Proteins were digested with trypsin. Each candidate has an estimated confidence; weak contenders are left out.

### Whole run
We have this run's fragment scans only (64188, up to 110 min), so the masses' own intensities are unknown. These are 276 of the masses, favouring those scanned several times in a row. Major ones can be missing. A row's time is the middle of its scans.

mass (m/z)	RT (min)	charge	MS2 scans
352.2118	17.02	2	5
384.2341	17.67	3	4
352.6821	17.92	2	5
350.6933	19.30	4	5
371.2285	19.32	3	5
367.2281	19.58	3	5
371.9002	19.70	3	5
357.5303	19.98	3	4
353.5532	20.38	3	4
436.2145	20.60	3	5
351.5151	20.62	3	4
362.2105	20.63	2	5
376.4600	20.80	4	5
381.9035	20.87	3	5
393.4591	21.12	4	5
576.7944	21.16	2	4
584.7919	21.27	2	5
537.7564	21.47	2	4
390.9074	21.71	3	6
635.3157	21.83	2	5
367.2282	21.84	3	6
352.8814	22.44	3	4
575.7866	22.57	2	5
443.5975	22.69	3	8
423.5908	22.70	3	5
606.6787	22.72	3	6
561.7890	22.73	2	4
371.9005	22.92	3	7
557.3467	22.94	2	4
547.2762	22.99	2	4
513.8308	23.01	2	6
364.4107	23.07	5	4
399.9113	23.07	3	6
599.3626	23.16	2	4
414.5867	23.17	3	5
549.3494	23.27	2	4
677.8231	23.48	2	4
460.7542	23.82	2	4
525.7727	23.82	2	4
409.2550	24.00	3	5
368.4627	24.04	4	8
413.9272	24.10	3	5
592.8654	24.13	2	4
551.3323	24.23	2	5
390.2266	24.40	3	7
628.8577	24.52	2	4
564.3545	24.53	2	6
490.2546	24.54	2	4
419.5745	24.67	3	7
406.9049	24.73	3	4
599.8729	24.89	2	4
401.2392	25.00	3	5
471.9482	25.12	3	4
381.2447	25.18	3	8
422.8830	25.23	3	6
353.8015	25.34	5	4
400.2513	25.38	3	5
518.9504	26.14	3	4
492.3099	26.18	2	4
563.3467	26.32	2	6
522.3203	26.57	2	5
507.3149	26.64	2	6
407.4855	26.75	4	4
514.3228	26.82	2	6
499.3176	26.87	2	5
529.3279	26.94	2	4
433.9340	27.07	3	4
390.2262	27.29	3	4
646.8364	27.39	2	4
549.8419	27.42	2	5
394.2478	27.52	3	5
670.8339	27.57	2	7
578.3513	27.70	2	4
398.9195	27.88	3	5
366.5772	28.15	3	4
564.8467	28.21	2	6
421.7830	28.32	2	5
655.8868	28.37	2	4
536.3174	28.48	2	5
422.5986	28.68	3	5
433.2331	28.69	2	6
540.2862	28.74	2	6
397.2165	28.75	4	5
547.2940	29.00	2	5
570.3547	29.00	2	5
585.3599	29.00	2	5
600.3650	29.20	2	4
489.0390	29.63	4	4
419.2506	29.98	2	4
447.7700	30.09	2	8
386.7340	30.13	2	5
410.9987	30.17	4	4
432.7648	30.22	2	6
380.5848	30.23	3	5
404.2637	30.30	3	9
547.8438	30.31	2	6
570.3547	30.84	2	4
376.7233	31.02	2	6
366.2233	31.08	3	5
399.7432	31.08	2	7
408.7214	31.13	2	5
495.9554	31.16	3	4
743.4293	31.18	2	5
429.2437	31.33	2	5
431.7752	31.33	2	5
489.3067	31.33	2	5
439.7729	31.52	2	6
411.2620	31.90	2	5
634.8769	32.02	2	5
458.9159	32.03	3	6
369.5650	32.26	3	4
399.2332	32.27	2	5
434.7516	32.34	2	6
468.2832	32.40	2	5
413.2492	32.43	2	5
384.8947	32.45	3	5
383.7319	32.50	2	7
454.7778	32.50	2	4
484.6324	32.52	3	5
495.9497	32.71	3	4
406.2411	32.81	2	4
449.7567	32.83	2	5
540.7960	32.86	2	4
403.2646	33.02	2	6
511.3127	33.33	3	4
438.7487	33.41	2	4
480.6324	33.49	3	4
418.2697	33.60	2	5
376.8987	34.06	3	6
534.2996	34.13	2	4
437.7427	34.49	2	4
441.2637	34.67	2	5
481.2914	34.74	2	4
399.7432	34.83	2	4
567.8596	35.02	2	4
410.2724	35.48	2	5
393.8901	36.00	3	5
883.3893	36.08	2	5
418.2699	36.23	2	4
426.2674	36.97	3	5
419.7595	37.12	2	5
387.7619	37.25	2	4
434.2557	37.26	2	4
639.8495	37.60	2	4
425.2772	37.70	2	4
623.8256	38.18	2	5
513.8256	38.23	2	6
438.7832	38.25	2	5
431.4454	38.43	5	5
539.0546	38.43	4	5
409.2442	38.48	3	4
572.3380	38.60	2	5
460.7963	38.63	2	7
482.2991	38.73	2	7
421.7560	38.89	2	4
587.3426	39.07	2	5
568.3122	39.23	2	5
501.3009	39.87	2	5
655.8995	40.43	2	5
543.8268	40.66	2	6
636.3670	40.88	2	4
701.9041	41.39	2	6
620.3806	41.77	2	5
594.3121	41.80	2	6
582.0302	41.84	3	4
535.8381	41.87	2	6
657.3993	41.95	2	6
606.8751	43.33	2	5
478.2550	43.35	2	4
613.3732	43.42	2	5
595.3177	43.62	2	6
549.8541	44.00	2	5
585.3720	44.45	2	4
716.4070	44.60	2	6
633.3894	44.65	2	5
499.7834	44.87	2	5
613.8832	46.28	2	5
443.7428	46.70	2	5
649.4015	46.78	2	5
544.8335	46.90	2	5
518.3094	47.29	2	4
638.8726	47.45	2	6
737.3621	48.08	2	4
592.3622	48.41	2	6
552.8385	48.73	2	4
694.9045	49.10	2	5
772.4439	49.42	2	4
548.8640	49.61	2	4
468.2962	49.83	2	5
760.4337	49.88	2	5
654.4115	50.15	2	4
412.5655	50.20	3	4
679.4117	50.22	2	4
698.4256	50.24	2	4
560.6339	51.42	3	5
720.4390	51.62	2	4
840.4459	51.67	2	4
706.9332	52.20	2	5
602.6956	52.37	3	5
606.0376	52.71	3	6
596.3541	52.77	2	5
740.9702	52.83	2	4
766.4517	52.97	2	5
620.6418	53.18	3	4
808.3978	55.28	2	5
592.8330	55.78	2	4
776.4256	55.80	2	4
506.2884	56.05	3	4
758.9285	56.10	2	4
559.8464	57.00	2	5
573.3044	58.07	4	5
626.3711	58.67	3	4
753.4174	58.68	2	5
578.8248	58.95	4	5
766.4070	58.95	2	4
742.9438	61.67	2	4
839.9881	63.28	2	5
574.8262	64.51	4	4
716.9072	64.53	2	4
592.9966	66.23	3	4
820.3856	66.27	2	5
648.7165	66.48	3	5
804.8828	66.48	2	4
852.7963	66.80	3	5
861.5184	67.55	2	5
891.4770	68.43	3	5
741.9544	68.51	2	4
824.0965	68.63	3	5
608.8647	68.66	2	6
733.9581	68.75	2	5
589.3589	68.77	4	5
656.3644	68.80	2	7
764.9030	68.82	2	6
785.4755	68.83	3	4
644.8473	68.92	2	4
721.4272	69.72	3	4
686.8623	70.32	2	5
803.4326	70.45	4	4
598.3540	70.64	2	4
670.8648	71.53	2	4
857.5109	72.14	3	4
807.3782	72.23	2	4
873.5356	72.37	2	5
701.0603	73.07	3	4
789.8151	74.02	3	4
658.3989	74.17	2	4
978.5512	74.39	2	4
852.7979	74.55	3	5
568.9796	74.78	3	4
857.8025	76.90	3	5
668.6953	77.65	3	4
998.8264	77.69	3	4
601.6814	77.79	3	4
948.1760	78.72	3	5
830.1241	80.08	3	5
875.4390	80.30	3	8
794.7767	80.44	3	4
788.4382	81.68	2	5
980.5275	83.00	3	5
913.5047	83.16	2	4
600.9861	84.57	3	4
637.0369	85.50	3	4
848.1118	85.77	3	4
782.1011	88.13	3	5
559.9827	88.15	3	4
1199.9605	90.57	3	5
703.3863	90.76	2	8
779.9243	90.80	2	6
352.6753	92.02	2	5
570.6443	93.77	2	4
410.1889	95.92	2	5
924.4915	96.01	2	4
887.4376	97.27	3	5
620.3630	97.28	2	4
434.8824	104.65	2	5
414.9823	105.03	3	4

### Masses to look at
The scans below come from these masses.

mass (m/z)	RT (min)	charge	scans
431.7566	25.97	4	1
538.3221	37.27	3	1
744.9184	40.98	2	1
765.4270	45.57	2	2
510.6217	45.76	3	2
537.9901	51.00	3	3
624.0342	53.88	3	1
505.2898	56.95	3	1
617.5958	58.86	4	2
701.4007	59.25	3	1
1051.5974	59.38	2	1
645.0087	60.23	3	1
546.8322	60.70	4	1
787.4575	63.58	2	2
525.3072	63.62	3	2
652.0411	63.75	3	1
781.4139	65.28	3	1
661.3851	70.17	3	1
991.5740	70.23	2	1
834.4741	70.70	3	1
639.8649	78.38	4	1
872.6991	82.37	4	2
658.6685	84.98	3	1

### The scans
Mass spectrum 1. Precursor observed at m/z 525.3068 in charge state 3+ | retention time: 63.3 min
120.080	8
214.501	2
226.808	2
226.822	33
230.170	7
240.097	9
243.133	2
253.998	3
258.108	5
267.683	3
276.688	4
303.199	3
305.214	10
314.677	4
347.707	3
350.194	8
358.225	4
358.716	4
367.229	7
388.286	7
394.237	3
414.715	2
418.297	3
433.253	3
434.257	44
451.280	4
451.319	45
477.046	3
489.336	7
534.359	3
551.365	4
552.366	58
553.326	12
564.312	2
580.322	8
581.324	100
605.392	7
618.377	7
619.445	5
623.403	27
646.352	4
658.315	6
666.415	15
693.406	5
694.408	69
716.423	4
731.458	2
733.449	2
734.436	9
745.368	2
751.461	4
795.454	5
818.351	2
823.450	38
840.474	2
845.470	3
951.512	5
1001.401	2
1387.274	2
Explained peaks: 120.080 is immonium F, 240.097 is internal-EQ-H2O, 243.133 is internal-LE, 258.108 is internal-EQ, 267.683 is y2-H2O++, 276.688 is y2++, 303.199 is y3-H2O++, 305.214 is tag ion, 367.229 is y4-H2O++, 434.257 is b1, 451.319 is y1, 534.359 is y2-H2O, 552.366 is y2, 553.326 is a2, 581.324 is b2, 605.392 is y3-H2O, 623.403 is y3, 666.415 is a3, 694.408 is b3, 733.449 is y4-H2O, 734.436 is y4-NH3, 751.461 is y4, 795.454 is a4, 823.450 is b4, 951.512 is b5
Hits: {"[TMTpro]-EFLEQATK[TMTpro]": 0.99}

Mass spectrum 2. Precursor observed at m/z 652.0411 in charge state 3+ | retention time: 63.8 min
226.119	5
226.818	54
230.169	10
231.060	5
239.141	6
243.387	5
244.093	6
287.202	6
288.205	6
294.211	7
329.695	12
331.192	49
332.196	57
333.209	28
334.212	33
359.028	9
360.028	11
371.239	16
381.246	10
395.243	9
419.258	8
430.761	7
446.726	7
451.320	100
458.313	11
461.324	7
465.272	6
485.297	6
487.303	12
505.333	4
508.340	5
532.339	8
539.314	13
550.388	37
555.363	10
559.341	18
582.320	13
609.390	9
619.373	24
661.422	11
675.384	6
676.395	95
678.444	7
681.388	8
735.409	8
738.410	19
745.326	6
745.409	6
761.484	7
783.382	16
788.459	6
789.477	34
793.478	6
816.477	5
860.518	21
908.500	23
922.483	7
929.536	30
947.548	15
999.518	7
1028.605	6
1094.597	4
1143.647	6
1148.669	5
Explained peaks: 231.060 is internal-DD, 244.093 is internal-DQ, 419.258 is b1, 451.320 is y1, 532.339 is b2, 550.388 is y2, 619.373 is b3, 661.422 is y3-NH3, 676.395 is b4, 678.444 is y3, 761.484 is a5, 789.477 is b5, 793.478 is y4, 860.518 is b6, 908.500 is y5, 929.536 is b7-H2O, 947.548 is b7, 1028.605 is b8-H2O, 1094.597 is y7, 1143.647 is b9-H2O
Hits: {"[TMTpro]-NISGIASVDDQVK[TMTpro]": 0.99}

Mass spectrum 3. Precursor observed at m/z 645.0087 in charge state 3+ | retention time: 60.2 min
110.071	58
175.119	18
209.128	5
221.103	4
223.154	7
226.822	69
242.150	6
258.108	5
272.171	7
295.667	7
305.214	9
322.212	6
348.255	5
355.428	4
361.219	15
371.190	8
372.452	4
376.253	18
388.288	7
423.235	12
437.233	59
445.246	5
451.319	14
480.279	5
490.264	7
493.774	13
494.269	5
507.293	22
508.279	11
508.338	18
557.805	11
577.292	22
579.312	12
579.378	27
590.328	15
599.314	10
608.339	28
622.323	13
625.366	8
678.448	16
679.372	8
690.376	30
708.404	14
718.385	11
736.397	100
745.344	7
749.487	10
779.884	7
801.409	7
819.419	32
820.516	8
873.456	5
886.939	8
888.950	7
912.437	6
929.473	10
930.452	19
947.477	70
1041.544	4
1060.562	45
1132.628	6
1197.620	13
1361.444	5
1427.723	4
Explained peaks: 110.071 is immonium H, 175.119 is y1, 242.150 is internal-LQ, 258.108 is internal-QE, 305.214 is tag ion, 348.255 is a1, 361.219 is y3, 371.190 is internal-LQE, 376.253 is b1, 437.233 is b5++, 490.264 is y4, 493.774 is b6++, 507.293 is b2, 557.805 is b7++, 577.292 is y5, 590.328 is b3-H2O, 599.314 is y10++, 608.339 is b3, 622.323 is b8++, 690.376 is y6, 708.404 is a4, 718.385 is b4-H2O, 736.397 is b4, 801.409 is y7-H2O, 819.419 is y7, 873.456 is b5, 929.473 is y8-H2O, 930.452 is y8-NH3, 947.477 is y8, 1060.562 is y9, 1197.620 is y10
Hits: {"[TMTpro]-AMTQHLQEISESVR": 0.99}

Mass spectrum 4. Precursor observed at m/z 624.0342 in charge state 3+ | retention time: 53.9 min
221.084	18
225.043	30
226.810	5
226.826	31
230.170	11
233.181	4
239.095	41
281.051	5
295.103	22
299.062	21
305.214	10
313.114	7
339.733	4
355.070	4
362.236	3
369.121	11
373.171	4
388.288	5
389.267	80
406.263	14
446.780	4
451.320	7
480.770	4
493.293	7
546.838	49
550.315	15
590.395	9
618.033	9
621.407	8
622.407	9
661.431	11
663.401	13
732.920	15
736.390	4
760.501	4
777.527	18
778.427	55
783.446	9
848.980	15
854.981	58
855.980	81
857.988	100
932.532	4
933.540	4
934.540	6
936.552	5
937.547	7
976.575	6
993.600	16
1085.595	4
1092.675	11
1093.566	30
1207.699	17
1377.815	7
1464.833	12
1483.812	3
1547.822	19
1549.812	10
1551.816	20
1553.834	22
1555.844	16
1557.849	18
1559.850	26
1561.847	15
Explained peaks: 305.214 is tag ion, 339.733 is y3++, 373.171 is internal-SGID, 389.267 is y4++, 406.263 is b1, 446.780 is y5++, 493.293 is b2, 546.838 is y7++, 550.315 is b3, 590.395 is y2-NH3, 618.033 is precursor-H2O+++, 661.431 is y3-NH3, 663.401 is b4, 732.920 is y11++, 760.501 is y4-NH3, 777.527 is y4, 778.427 is b5, 976.575 is y6-NH3, 993.600 is y6, 1092.675 is y7, 1093.566 is b8, 1207.699 is y8, 1377.815 is y10, 1464.833 is y11
Hits: {"[TMTpro]-TSGIDVTDVAK[TMTpro]R": 0.99}

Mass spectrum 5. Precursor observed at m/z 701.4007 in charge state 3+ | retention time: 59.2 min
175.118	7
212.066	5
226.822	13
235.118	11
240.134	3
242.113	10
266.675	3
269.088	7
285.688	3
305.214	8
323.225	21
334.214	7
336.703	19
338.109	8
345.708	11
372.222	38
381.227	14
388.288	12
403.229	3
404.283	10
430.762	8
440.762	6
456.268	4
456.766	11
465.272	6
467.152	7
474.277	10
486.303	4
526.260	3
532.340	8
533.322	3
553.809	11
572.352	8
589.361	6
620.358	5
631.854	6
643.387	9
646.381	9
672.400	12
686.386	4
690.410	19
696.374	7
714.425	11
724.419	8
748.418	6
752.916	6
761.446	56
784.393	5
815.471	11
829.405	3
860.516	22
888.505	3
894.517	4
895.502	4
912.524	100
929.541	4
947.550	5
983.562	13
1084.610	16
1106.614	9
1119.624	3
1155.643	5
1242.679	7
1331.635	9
Explained peaks: 175.118 is y1, 305.214 is tag ion, 404.283 is b1, 456.766 is y9++, 526.260 is internal-PTAAGQ, 532.340 is b2, 572.352 is y5, 589.361 is b3, 643.387 is y6, 672.400 is b4-H2O, 690.410 is b4, 714.425 is y7, 748.418 is y16-H2O++, 761.446 is b5, 815.471 is y8, 860.516 is b6, 894.517 is y9-H2O, 895.502 is y9-NH3, 912.524 is y9, 929.541 is b7-H2O, 947.550 is b7, 983.562 is y10, 1084.610 is y11, 1119.624 is b9, 1155.643 is y12, 1242.679 is y13
Hits: {"[TMTpro]-VQGTAVSATAPTAAGQVLR": 0.99}

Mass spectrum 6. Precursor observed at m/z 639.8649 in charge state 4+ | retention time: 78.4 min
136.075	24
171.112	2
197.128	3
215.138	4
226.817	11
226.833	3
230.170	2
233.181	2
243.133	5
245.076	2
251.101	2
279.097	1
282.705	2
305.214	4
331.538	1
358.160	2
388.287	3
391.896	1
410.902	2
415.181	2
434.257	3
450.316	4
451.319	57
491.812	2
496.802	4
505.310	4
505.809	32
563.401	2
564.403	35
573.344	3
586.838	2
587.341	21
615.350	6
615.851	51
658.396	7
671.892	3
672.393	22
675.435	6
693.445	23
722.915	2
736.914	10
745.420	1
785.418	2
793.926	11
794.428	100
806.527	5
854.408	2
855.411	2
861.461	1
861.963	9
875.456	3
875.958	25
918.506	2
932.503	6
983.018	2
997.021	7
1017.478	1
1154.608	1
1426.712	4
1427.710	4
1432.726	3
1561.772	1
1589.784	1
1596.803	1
Explained peaks: 136.075 is immonium Y, 171.112 is internal-GI, 215.138 is internal-IE-CO, 243.133 is internal-IE, 245.076 is internal-ED, 251.101 is internal-DY-CO, 279.097 is internal-DY, 282.705 is y2++, 305.214 is tag ion, 358.160 is internal-IED, 415.181 is internal-GIED, 434.257 is b1, 451.319 is y1, 496.802 is b4-H2O++, 505.809 is b4++, 564.403 is y2, 587.341 is b5++, 615.851 is b6++, 672.393 is b7++, 675.435 is y3-H2O, 693.445 is y3, 736.914 is b8++, 785.418 is b9-H2O++, 794.428 is b9++, 806.527 is y4, 875.958 is b10++, 932.503 is b11++, 997.021 is b12++
Hits: {"[TMTpro]-EGSK[TMTpro]YGIEDYLEIK[TMTpro]": 0.99}

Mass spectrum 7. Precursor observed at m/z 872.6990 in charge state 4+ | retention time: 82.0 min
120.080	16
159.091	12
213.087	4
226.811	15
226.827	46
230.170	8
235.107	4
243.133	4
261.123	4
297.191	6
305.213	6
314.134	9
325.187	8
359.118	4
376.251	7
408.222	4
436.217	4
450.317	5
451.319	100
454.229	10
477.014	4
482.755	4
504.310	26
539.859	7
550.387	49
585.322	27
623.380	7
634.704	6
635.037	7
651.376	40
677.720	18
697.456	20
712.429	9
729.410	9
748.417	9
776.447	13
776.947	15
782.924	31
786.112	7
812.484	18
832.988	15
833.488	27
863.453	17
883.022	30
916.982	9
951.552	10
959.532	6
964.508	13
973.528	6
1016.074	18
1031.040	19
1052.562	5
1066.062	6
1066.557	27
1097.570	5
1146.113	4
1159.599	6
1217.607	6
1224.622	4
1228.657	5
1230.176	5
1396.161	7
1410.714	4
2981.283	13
Explained peaks: 120.080 is immonium F, 159.091 is immonium W, 213.087 is internal-PD, 261.123 is internal-PY, 305.213 is tag ion, 314.134 is internal-PDT, 359.118 is internal-DNE, 376.251 is b1, 451.319 is y1, 504.310 is b2, 550.387 is y2, 623.380 is a3, 651.376 is b3, 697.456 is y3, 782.924 is b11++, 812.484 is y4, 863.453 is b5, 916.982 is b14++, 964.508 is b6, 973.528 is b15++, 1031.040 is b16++, 1066.557 is b17++, 1159.599 is b18++, 1224.622 is b8, 1396.161 is b22++
Hits: {"[TMTpro]-AQFPDTPYIARPGNIN[Deamidated]AWDNEDFVK[TMTpro]": 0.98}

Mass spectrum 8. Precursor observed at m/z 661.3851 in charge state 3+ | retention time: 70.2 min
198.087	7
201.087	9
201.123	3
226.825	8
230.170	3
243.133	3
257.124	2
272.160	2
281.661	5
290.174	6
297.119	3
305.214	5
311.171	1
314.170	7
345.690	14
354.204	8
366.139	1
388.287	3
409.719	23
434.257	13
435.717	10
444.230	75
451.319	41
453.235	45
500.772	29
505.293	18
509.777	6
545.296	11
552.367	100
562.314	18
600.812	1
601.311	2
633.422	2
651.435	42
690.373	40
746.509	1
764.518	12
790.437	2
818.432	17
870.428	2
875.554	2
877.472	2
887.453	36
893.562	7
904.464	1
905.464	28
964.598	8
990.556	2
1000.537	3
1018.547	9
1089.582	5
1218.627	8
Explained peaks: 201.087 is internal-AE, 201.123 is internal-SI, 243.133 is internal-EL, 257.124 is internal-QQ, 272.160 is internal-SIA, 305.214 is tag ion, 314.170 is internal-IAE, 434.257 is b1, 451.319 is y1, 505.293 is b2, 552.367 is y2, 562.314 is b3, 633.422 is y3-H2O, 651.435 is y3, 690.373 is b4, 746.509 is y4-H2O, 764.518 is y4, 790.437 is a5, 818.432 is b5, 875.554 is y5-H2O, 877.472 is a6, 887.453 is b6-H2O, 893.562 is y5, 905.464 is b6, 964.598 is y6, 990.556 is a7, 1000.537 is b7-H2O, 1018.547 is b7, 1089.582 is b8, 1218.627 is b9
Hits: {"[TMTpro]-EAGQQSIAELVTK[TMTpro]": 0.99}

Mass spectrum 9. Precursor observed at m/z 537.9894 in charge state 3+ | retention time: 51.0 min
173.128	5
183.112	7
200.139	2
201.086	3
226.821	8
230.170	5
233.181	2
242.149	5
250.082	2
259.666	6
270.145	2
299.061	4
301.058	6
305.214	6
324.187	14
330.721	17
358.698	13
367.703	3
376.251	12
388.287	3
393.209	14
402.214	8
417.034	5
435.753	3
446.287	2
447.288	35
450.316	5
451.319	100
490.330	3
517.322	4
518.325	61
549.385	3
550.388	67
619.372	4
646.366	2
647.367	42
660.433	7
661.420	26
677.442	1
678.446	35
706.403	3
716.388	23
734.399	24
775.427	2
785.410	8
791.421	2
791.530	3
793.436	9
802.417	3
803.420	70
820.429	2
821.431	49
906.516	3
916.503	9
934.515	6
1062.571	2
Explained peaks: 201.086 is internal-AE, 242.149 is internal-IQ, 305.214 is tag ion, 376.251 is b1, 447.288 is b2, 451.319 is y1, 490.330 is a3, 518.325 is b3, 550.388 is y2, 619.372 is a4, 647.367 is b4, 660.433 is y3-H2O, 661.420 is y3-NH3, 678.446 is y3, 706.403 is a5, 716.388 is b5-H2O, 734.399 is b5, 791.530 is y4, 793.436 is a6, 803.420 is b6-H2O, 821.431 is b6, 906.516 is a7, 916.503 is b7-H2O, 934.515 is b7, 1062.571 is b8
Hits: {"[TMTpro]-AAAESSIQVK[TMTpro]": 0.99}

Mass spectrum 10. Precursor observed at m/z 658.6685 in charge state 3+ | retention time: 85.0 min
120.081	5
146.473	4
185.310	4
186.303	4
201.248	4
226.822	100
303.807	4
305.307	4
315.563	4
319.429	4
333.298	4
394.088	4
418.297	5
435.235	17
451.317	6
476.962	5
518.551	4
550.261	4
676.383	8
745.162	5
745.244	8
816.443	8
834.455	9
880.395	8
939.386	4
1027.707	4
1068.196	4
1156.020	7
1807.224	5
Explained peaks: 120.081 is immonium F, 418.297 is b1, 435.235 is y3, 550.261 is y4, 676.383 is b3, 816.443 is b5-H2O, 834.455 is b5, 880.395 is y7
Hits: {"[TMTpro]-IEEASLFAQMDPYR": 0.90}

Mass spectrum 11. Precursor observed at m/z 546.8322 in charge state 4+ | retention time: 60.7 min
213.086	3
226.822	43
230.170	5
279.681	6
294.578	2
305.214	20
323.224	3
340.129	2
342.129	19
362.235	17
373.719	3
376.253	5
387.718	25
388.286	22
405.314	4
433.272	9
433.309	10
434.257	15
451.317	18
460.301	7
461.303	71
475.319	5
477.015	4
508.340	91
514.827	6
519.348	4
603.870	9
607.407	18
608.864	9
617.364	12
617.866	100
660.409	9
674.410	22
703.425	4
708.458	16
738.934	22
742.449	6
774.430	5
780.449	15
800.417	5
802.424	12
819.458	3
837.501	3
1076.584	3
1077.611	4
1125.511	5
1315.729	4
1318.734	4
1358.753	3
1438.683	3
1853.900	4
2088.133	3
Explained peaks: 305.214 is tag ion, 342.129 is internal-PED, 362.235 is b1, 433.309 is a2, 451.317 is y1, 461.303 is b2, 508.340 is y2, 607.407 is y3, 608.864 is b6-H2O++, 617.866 is b6++, 674.410 is b7++, 708.458 is y4, 738.934 is b8++, 774.430 is a5, 780.449 is b9-H2O++, 802.424 is b5, 837.501 is y5
Hits: {"[TMTpro]-GVPEDK[TMTpro]LETVGK[TMTpro]": 0.99}

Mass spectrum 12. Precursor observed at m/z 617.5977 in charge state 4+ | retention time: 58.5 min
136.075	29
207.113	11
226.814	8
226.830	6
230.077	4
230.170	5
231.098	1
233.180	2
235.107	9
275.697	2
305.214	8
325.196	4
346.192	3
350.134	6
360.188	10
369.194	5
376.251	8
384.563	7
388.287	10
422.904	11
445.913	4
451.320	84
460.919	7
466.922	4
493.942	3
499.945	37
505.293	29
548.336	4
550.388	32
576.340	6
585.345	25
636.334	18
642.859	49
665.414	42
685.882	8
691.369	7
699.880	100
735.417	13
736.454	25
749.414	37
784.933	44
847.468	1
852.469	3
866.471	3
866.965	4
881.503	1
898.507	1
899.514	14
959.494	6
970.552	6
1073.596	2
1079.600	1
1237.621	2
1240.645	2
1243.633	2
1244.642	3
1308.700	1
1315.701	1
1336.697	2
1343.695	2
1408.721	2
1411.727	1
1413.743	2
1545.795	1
Explained peaks: 136.075 is immonium Y, 207.113 is internal-AY-CO, 230.077 is internal-DN, 235.107 is internal-AY, 275.697 is y2++, 305.214 is tag ion, 350.134 is internal-YAD, 376.251 is b1, 451.320 is y1, 505.293 is b2, 548.336 is internal-K[TMTpro]D, 550.388 is y2, 576.340 is b5-H2O++, 585.345 is b5++, 636.334 is b3, 642.859 is b6++, 665.414 is y3, 691.369 is b7-NH3++, 699.880 is b7++, 736.454 is y4, 749.414 is b8++, 784.933 is b9++, 866.471 is b10++, 866.965 is b10++ M+1, 881.503 is y5-H2O, 899.514 is y5, 959.494 is b12++, 970.552 is y6
Hits: {"[TMTpro]-AEMTK[TMTpro]DNVAYADVK[TMTpro]": 0.99}

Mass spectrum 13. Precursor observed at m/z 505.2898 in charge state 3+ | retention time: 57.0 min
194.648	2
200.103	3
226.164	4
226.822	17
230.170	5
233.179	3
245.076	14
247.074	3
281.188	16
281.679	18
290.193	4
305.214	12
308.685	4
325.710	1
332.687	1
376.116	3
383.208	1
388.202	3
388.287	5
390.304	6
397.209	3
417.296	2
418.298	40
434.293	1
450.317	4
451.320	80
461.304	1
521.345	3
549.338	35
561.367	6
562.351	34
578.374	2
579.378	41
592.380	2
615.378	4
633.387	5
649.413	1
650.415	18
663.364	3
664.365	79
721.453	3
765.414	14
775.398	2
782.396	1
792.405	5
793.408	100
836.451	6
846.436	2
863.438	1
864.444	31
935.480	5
Explained peaks: 200.103 is internal-AQ, 226.164 is y1++, 245.076 is internal-DE, 247.074 is internal-MD, 281.679 is y2-NH3++, 290.193 is y2++, 305.214 is tag ion, 325.710 is y3++, 376.116 is internal-MDE, 390.304 is a1, 418.298 is b1, 434.293 is y1-NH3, 451.320 is y1, 521.345 is a2, 549.338 is b2, 561.367 is y2-H2O, 562.351 is y2-NH3, 579.378 is y2, 633.387 is y3-NH3, 650.415 is y3, 664.365 is b3, 721.453 is y4, 765.414 is a4, 775.398 is b4-H2O, 793.408 is b4, 836.451 is a5, 846.436 is b5-H2O, 864.444 is b5, 935.480 is b6
Hits: {"[TMTpro]-LMDEAAQK[TMTpro]": 0.99}

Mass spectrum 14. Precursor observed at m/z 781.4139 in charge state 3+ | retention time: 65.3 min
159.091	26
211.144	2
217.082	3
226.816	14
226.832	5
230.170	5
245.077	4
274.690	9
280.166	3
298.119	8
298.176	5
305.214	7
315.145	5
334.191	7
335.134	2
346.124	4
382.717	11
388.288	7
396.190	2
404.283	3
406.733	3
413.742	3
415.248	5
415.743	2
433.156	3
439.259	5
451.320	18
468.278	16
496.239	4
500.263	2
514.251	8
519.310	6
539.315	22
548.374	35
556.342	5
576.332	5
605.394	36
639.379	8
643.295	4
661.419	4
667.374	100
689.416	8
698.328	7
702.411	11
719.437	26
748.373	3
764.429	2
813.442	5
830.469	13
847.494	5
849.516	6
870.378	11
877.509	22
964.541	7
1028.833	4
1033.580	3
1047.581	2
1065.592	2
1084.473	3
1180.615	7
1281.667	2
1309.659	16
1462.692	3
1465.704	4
Explained peaks: 159.091 is immonium W, 211.144 is internal-PL, 217.082 is internal-TD, 245.077 is internal-DE, 274.690 is y2++, 280.166 is internal-PLS-H2O, 298.176 is internal-PLS, 305.214 is tag ion, 315.145 is internal-WQ, 346.124 is internal-TDE, 415.743 is y5-NH3++, 433.156 is internal-STDE, 451.320 is y1, 468.278 is b1, 514.251 is internal-PLSTD, 539.315 is b2, 548.374 is y2, 605.394 is y3, 639.379 is a3, 643.295 is internal-PLSTDE, 667.374 is b3, 702.411 is y4-NH3, 719.437 is y4, 764.429 is b4, 830.469 is y5-NH3, 847.494 is y5, 849.516 is a5, 877.509 is b5, 964.541 is b6, 1033.580 is y6, 1047.581 is b7-H2O, 1065.592 is b7, 1180.615 is b8, 1281.667 is a9, 1309.659 is b9
Hits: {"[TMTpro]-YAQPLSTDEWQNGPK[TMTpro]": 0.99}

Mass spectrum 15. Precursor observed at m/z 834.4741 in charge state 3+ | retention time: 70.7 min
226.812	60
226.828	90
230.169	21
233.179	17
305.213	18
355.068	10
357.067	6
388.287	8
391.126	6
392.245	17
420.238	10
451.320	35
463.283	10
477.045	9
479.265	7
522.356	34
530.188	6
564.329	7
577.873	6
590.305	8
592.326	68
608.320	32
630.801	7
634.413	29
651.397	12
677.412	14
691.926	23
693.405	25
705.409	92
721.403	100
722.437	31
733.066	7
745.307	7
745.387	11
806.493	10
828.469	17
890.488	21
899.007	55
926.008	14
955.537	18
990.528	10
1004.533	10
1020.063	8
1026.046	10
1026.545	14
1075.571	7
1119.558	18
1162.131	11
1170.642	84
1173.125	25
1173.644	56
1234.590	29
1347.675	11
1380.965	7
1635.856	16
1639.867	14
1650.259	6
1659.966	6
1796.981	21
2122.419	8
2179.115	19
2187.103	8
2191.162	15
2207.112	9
Explained peaks: 305.213 is tag ion, 392.245 is b1, 451.320 is y1, 463.283 is b2, 522.356 is y2, 530.188 is internal-PAMDD, 564.329 is a3, 577.873 is y5++, 592.326 is b3, 634.413 is y6++, 651.397 is y3, 677.412 is a4, 691.926 is y7++, 705.409 is b4, 722.437 is y4, 828.469 is precursor-H2O+++, 890.488 is b11++, 899.007 is y11++, 926.008 is b12++, 955.537 is y12++, 990.528 is b13++, 1004.533 is b7, 1020.063 is y13++, 1026.046 is b14++, 1026.545 is b14++ M+1, 1119.558 is b8, 1234.590 is b9, 1347.675 is b10, 1796.981 is y11
Hits: {"[TMTpro]-SAELPAMDDLK[TMTpro]AEAK[TMTpro]": 0.99}

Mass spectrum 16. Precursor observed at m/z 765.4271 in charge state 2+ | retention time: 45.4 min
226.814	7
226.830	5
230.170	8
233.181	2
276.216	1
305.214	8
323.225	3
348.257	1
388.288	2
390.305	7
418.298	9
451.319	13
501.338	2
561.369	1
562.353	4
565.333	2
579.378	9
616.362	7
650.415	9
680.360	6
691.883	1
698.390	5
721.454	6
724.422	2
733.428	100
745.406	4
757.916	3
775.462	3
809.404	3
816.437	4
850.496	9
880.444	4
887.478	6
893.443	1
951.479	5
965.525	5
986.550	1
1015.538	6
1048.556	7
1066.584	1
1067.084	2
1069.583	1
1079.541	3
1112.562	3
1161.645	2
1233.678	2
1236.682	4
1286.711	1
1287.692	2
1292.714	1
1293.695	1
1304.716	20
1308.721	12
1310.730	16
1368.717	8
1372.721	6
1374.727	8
Compared with scan 13, this peptide measures about 15.99 Da heavier. The peaks in common include that scan's b1, y1, y2, y3 and y4. Moved by the same mass: scan 13's b2 to 565.333, b3 to 680.360, b4 to 809.404, b5 to 880.444, b6 to 951.479.
Explained peaks: 305.214 is tag ion, 390.305 is a1, 418.298 is b1, 451.319 is y1, 501.338 is b2-CH4SO, 561.369 is y2-H2O, 562.353 is y2-NH3, 565.333 is b2, 579.378 is y2, 616.362 is b3-CH4SO, 650.415 is y3, 680.360 is b3, 721.454 is y4, 733.428 is precursor-CH4SO++, 745.406 is b4-CH4SO, 809.404 is b4, 816.437 is b5-CH4SO, 850.496 is y5, 880.444 is b5, 887.478 is b6-CH4SO, 951.479 is b6, 965.525 is y6, 1015.538 is b7-CH4SO, 1048.556 is y7-CH4SO, 1079.541 is b7, 1112.562 is y7
Hits: {"[TMTpro]-LM[Oxidation]DEAAQK[TMTpro]": 0.99}

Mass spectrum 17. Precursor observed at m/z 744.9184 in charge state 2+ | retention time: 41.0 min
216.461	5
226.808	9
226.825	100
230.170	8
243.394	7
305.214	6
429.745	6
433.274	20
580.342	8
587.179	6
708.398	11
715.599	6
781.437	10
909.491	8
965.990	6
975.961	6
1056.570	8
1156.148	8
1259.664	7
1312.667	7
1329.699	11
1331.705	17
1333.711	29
Explained peaks: 305.214 is tag ion, 433.274 is b1, 580.342 is b2, 708.398 is b3, 781.437 is y4, 909.491 is b5, 1056.570 is y6
Hits: {"[TMTpro]-QFQSNEK[TMTpro]": 0.95}

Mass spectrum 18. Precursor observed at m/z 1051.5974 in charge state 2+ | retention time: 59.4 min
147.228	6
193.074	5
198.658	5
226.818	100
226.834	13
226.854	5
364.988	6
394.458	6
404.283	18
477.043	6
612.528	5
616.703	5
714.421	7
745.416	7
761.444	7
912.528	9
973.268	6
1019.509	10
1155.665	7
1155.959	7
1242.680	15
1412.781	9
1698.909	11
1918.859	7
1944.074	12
The same neutral mass as scan 5, at another charge and at about the same time. Recurring here: scan 5's b1, b5, y7, y9, y12 and y13.
Explained peaks: 404.283 is b1, 714.421 is y7, 761.444 is b5, 912.528 is y9, 1155.665 is y12, 1242.680 is y13, 1412.781 is y15, 1698.909 is y18
Hits: {"[TMTpro]-VQGTAVSATAPTAAGQVLR": 0.90}

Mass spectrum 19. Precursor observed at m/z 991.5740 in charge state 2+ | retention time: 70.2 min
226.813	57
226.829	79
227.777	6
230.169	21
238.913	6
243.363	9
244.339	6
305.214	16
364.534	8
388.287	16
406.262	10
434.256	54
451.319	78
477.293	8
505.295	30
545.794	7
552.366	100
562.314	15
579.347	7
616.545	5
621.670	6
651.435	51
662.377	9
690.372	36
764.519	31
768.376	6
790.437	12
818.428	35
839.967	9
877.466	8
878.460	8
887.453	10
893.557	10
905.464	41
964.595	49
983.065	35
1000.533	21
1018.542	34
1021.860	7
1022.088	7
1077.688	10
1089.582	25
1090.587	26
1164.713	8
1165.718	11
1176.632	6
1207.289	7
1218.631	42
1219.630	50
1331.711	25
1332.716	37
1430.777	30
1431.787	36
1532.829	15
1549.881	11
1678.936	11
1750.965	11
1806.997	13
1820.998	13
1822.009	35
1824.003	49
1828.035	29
The same neutral mass as scan 8, in a different charge state and at about the same time. Shared peaks include scan 8's b8, b9, y1, y2, y3, y4, y5 and y6.
Explained peaks: 305.214 is tag ion, 406.262 is a1, 434.256 is b1, 451.319 is y1, 477.293 is a2, 505.295 is b2, 552.366 is y2, 562.314 is b3, 651.435 is y3, 662.377 is a4, 690.372 is b4, 764.519 is y4, 790.437 is a5, 818.428 is b5, 877.466 is a6, 887.453 is b6-H2O, 893.557 is y5, 905.464 is b6, 964.595 is y6, 983.065 is precursor-NH3++, 1000.533 is b7-H2O, 1018.542 is b7, 1077.688 is y7, 1089.582 is b8, 1090.587 is b8 M+1, 1164.713 is y8, 1165.718 is y8 M+1, 1218.631 is b9, 1219.630 is b9 M+1, 1331.711 is b10, 1332.716 is b10 M+1, 1430.777 is b11, 1431.787 is b11 M+1
Hits: {"[TMTpro]-EAGQQSIAELVTK[TMTpro]": 0.99}

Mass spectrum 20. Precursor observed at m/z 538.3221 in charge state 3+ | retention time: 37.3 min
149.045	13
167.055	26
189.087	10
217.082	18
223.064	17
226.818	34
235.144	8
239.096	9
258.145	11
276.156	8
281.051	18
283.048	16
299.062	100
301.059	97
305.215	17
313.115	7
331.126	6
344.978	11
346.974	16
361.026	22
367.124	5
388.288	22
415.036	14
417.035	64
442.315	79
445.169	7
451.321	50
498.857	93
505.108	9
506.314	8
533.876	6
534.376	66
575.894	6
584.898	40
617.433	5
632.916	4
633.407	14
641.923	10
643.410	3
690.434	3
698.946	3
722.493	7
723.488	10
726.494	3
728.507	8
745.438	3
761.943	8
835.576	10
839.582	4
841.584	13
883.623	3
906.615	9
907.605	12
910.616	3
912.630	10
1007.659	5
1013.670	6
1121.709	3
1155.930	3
Explained peaks: 189.087 is a2, 217.082 is b2, 305.215 is tag ion, 313.115 is b3-H2O, 331.126 is b3, 442.315 is y2++, 445.169 is b4, 451.321 is y1, 498.857 is y3++, 534.376 is y4++, 575.894 is y5-H2O++, 584.898 is y5++, 617.433 is internal-ALK[TMTpro], 632.916 is y6-H2O++, 633.407 is y6-NH3++, 641.923 is y6++, 690.434 is y7-NH3++, 698.946 is y7++, 883.623 is y2
Hits: {"TDNNTALK[TMTpro]K[TMTpro]": 0.99}

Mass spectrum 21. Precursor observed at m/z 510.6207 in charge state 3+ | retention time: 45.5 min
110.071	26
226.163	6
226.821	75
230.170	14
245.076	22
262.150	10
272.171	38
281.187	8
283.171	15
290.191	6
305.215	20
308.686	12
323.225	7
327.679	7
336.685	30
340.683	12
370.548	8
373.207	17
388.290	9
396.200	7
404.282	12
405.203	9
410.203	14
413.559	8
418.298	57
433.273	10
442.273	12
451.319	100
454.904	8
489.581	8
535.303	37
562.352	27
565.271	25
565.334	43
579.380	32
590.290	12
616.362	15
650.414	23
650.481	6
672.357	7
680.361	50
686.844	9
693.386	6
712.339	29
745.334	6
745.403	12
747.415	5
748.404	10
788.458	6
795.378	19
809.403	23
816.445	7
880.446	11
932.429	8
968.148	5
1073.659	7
Same neutral mass as scan 16, at another charge and at about the same time. The peaks in common include scan 16's b1, b2, b3, b4, b5, y1, y2 and y3.
Explained peaks: 226.163 is y1++, 290.191 is y2++, 305.215 is tag ion, 418.298 is b1, 451.319 is y1, 562.352 is y2-NH3, 565.334 is b2, 579.380 is y2, 616.362 is b3-CH4SO, 650.414 is y3, 680.361 is b3, 745.403 is b4-CH4SO, 809.403 is b4, 816.445 is b5-CH4SO, 880.446 is b5
Hits: {"[TMTpro]-LM[Oxidation]DEAAQK[TMTpro]": 0.99}

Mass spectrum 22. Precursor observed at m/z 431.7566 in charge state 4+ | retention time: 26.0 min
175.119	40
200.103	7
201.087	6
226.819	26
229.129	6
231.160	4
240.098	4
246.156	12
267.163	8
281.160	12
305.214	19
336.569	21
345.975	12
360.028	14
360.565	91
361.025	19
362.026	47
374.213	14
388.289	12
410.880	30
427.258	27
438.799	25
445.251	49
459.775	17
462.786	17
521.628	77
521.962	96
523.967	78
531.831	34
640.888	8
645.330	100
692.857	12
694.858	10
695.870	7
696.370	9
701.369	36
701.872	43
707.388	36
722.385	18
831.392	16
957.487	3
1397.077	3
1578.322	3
Explained peaks: 175.119 is y1, 229.129 is y2-NH3, 231.160 is b1++, 246.156 is y2, 305.214 is tag ion, 360.565 is b4+++, 374.213 is y3, 427.258 is b6+++, 438.799 is b2-NH3++, 445.251 is y4, 531.831 is b4-NH3++, 645.330 is y6, 831.392 is y8
Hits: {"[TMTpro]-RK[TMTpro]ADAEAQAR": 0.99}

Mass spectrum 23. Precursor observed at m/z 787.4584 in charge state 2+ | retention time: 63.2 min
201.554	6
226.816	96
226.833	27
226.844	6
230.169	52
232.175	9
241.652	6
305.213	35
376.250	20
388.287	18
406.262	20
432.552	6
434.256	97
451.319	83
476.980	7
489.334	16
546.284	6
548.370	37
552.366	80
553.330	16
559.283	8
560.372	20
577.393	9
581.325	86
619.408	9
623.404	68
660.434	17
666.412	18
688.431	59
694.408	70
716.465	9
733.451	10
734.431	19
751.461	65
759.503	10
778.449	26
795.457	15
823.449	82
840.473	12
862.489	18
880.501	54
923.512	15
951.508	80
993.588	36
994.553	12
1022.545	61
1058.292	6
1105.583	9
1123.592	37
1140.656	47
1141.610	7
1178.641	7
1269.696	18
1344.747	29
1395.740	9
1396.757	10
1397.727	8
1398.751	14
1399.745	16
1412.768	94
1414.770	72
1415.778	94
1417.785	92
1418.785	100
The same neutral mass as scan 1, at another charge and at about the same time. Shared peaks include scan 1's b2, b3, b4, b5, y1, y2, y3 and y4.
Explained peaks: 305.213 is tag ion, 406.262 is a1, 434.256 is b1, 451.319 is y1, 552.366 is y2, 553.330 is a2, 581.325 is b2, 623.404 is y3, 666.412 is a3, 694.408 is b3, 733.451 is y4-H2O, 734.431 is y4-NH3, 751.461 is y4, 778.449 is precursor-H2O++, 795.457 is a4, 823.449 is b4, 862.489 is y5-H2O, 880.501 is y5, 923.512 is a5, 951.508 is b5, 993.588 is y6, 994.553 is a6, 1022.545 is b6, 1105.583 is b7-H2O, 1123.592 is b7, 1140.656 is y7
Hits: {"[TMTpro]-EFLEQATK[TMTpro]": 0.99}

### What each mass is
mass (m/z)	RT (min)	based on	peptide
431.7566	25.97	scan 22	[TMTpro]-RK[TMTpro]ADAEAQAR
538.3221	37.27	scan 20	TDNNTALK[TMTpro]K[TMTpro]
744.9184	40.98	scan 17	[TMTpro]-QFQSNEK[TMTpro]
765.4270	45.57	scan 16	[TMTpro]-LM[Oxidation]DEAAQK[TMTpro]
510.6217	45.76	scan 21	[TMTpro]-LM[Oxidation]DEAAQK[TMTpro]
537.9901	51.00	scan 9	[TMTpro]-AAAESSIQVK[TMTpro]
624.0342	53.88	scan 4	[TMTpro]-TSGIDVTDVAK[TMTpro]R
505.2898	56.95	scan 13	[TMTpro]-LMDEAAQK[TMTpro]
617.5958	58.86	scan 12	[TMTpro]-AEMTK[TMTpro]DNVAYADVK[TMTpro]
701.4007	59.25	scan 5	[TMTpro]-VQGTAVSATAPTAAGQVLR
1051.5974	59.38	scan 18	[TMTpro]-VQGTAVSATAPTAAGQVLR
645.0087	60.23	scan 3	[TMTpro]-AMTQHLQEISESVR
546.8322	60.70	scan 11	[TMTpro]-GVPEDK[TMTpro]LETVGK[TMTpro]
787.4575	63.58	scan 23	[TMTpro]-EFLEQATK[TMTpro]
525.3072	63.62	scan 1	[TMTpro]-EFLEQATK[TMTpro]
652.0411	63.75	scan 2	[TMTpro]-NISGIASVDDQVK[TMTpro]
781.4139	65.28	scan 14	[TMTpro]-YAQPLSTDEWQNGPK[TMTpro]
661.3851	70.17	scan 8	[TMTpro]-EAGQQSIAELVTK[TMTpro]
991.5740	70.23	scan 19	[TMTpro]-EAGQQSIAELVTK[TMTpro]
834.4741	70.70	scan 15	[TMTpro]-SAELPAMDDLK[TMTpro]AEAK[TMTpro]
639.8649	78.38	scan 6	[TMTpro]-EGSK[TMTpro]YGIEDYLEIK[TMTpro]
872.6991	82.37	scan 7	[TMTpro]-AQFPDTPYIARPGNIN[Deamidated]AWDNEDFVK[TMTpro]
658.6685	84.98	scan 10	[TMTpro]-IEEASLFAQMDPYR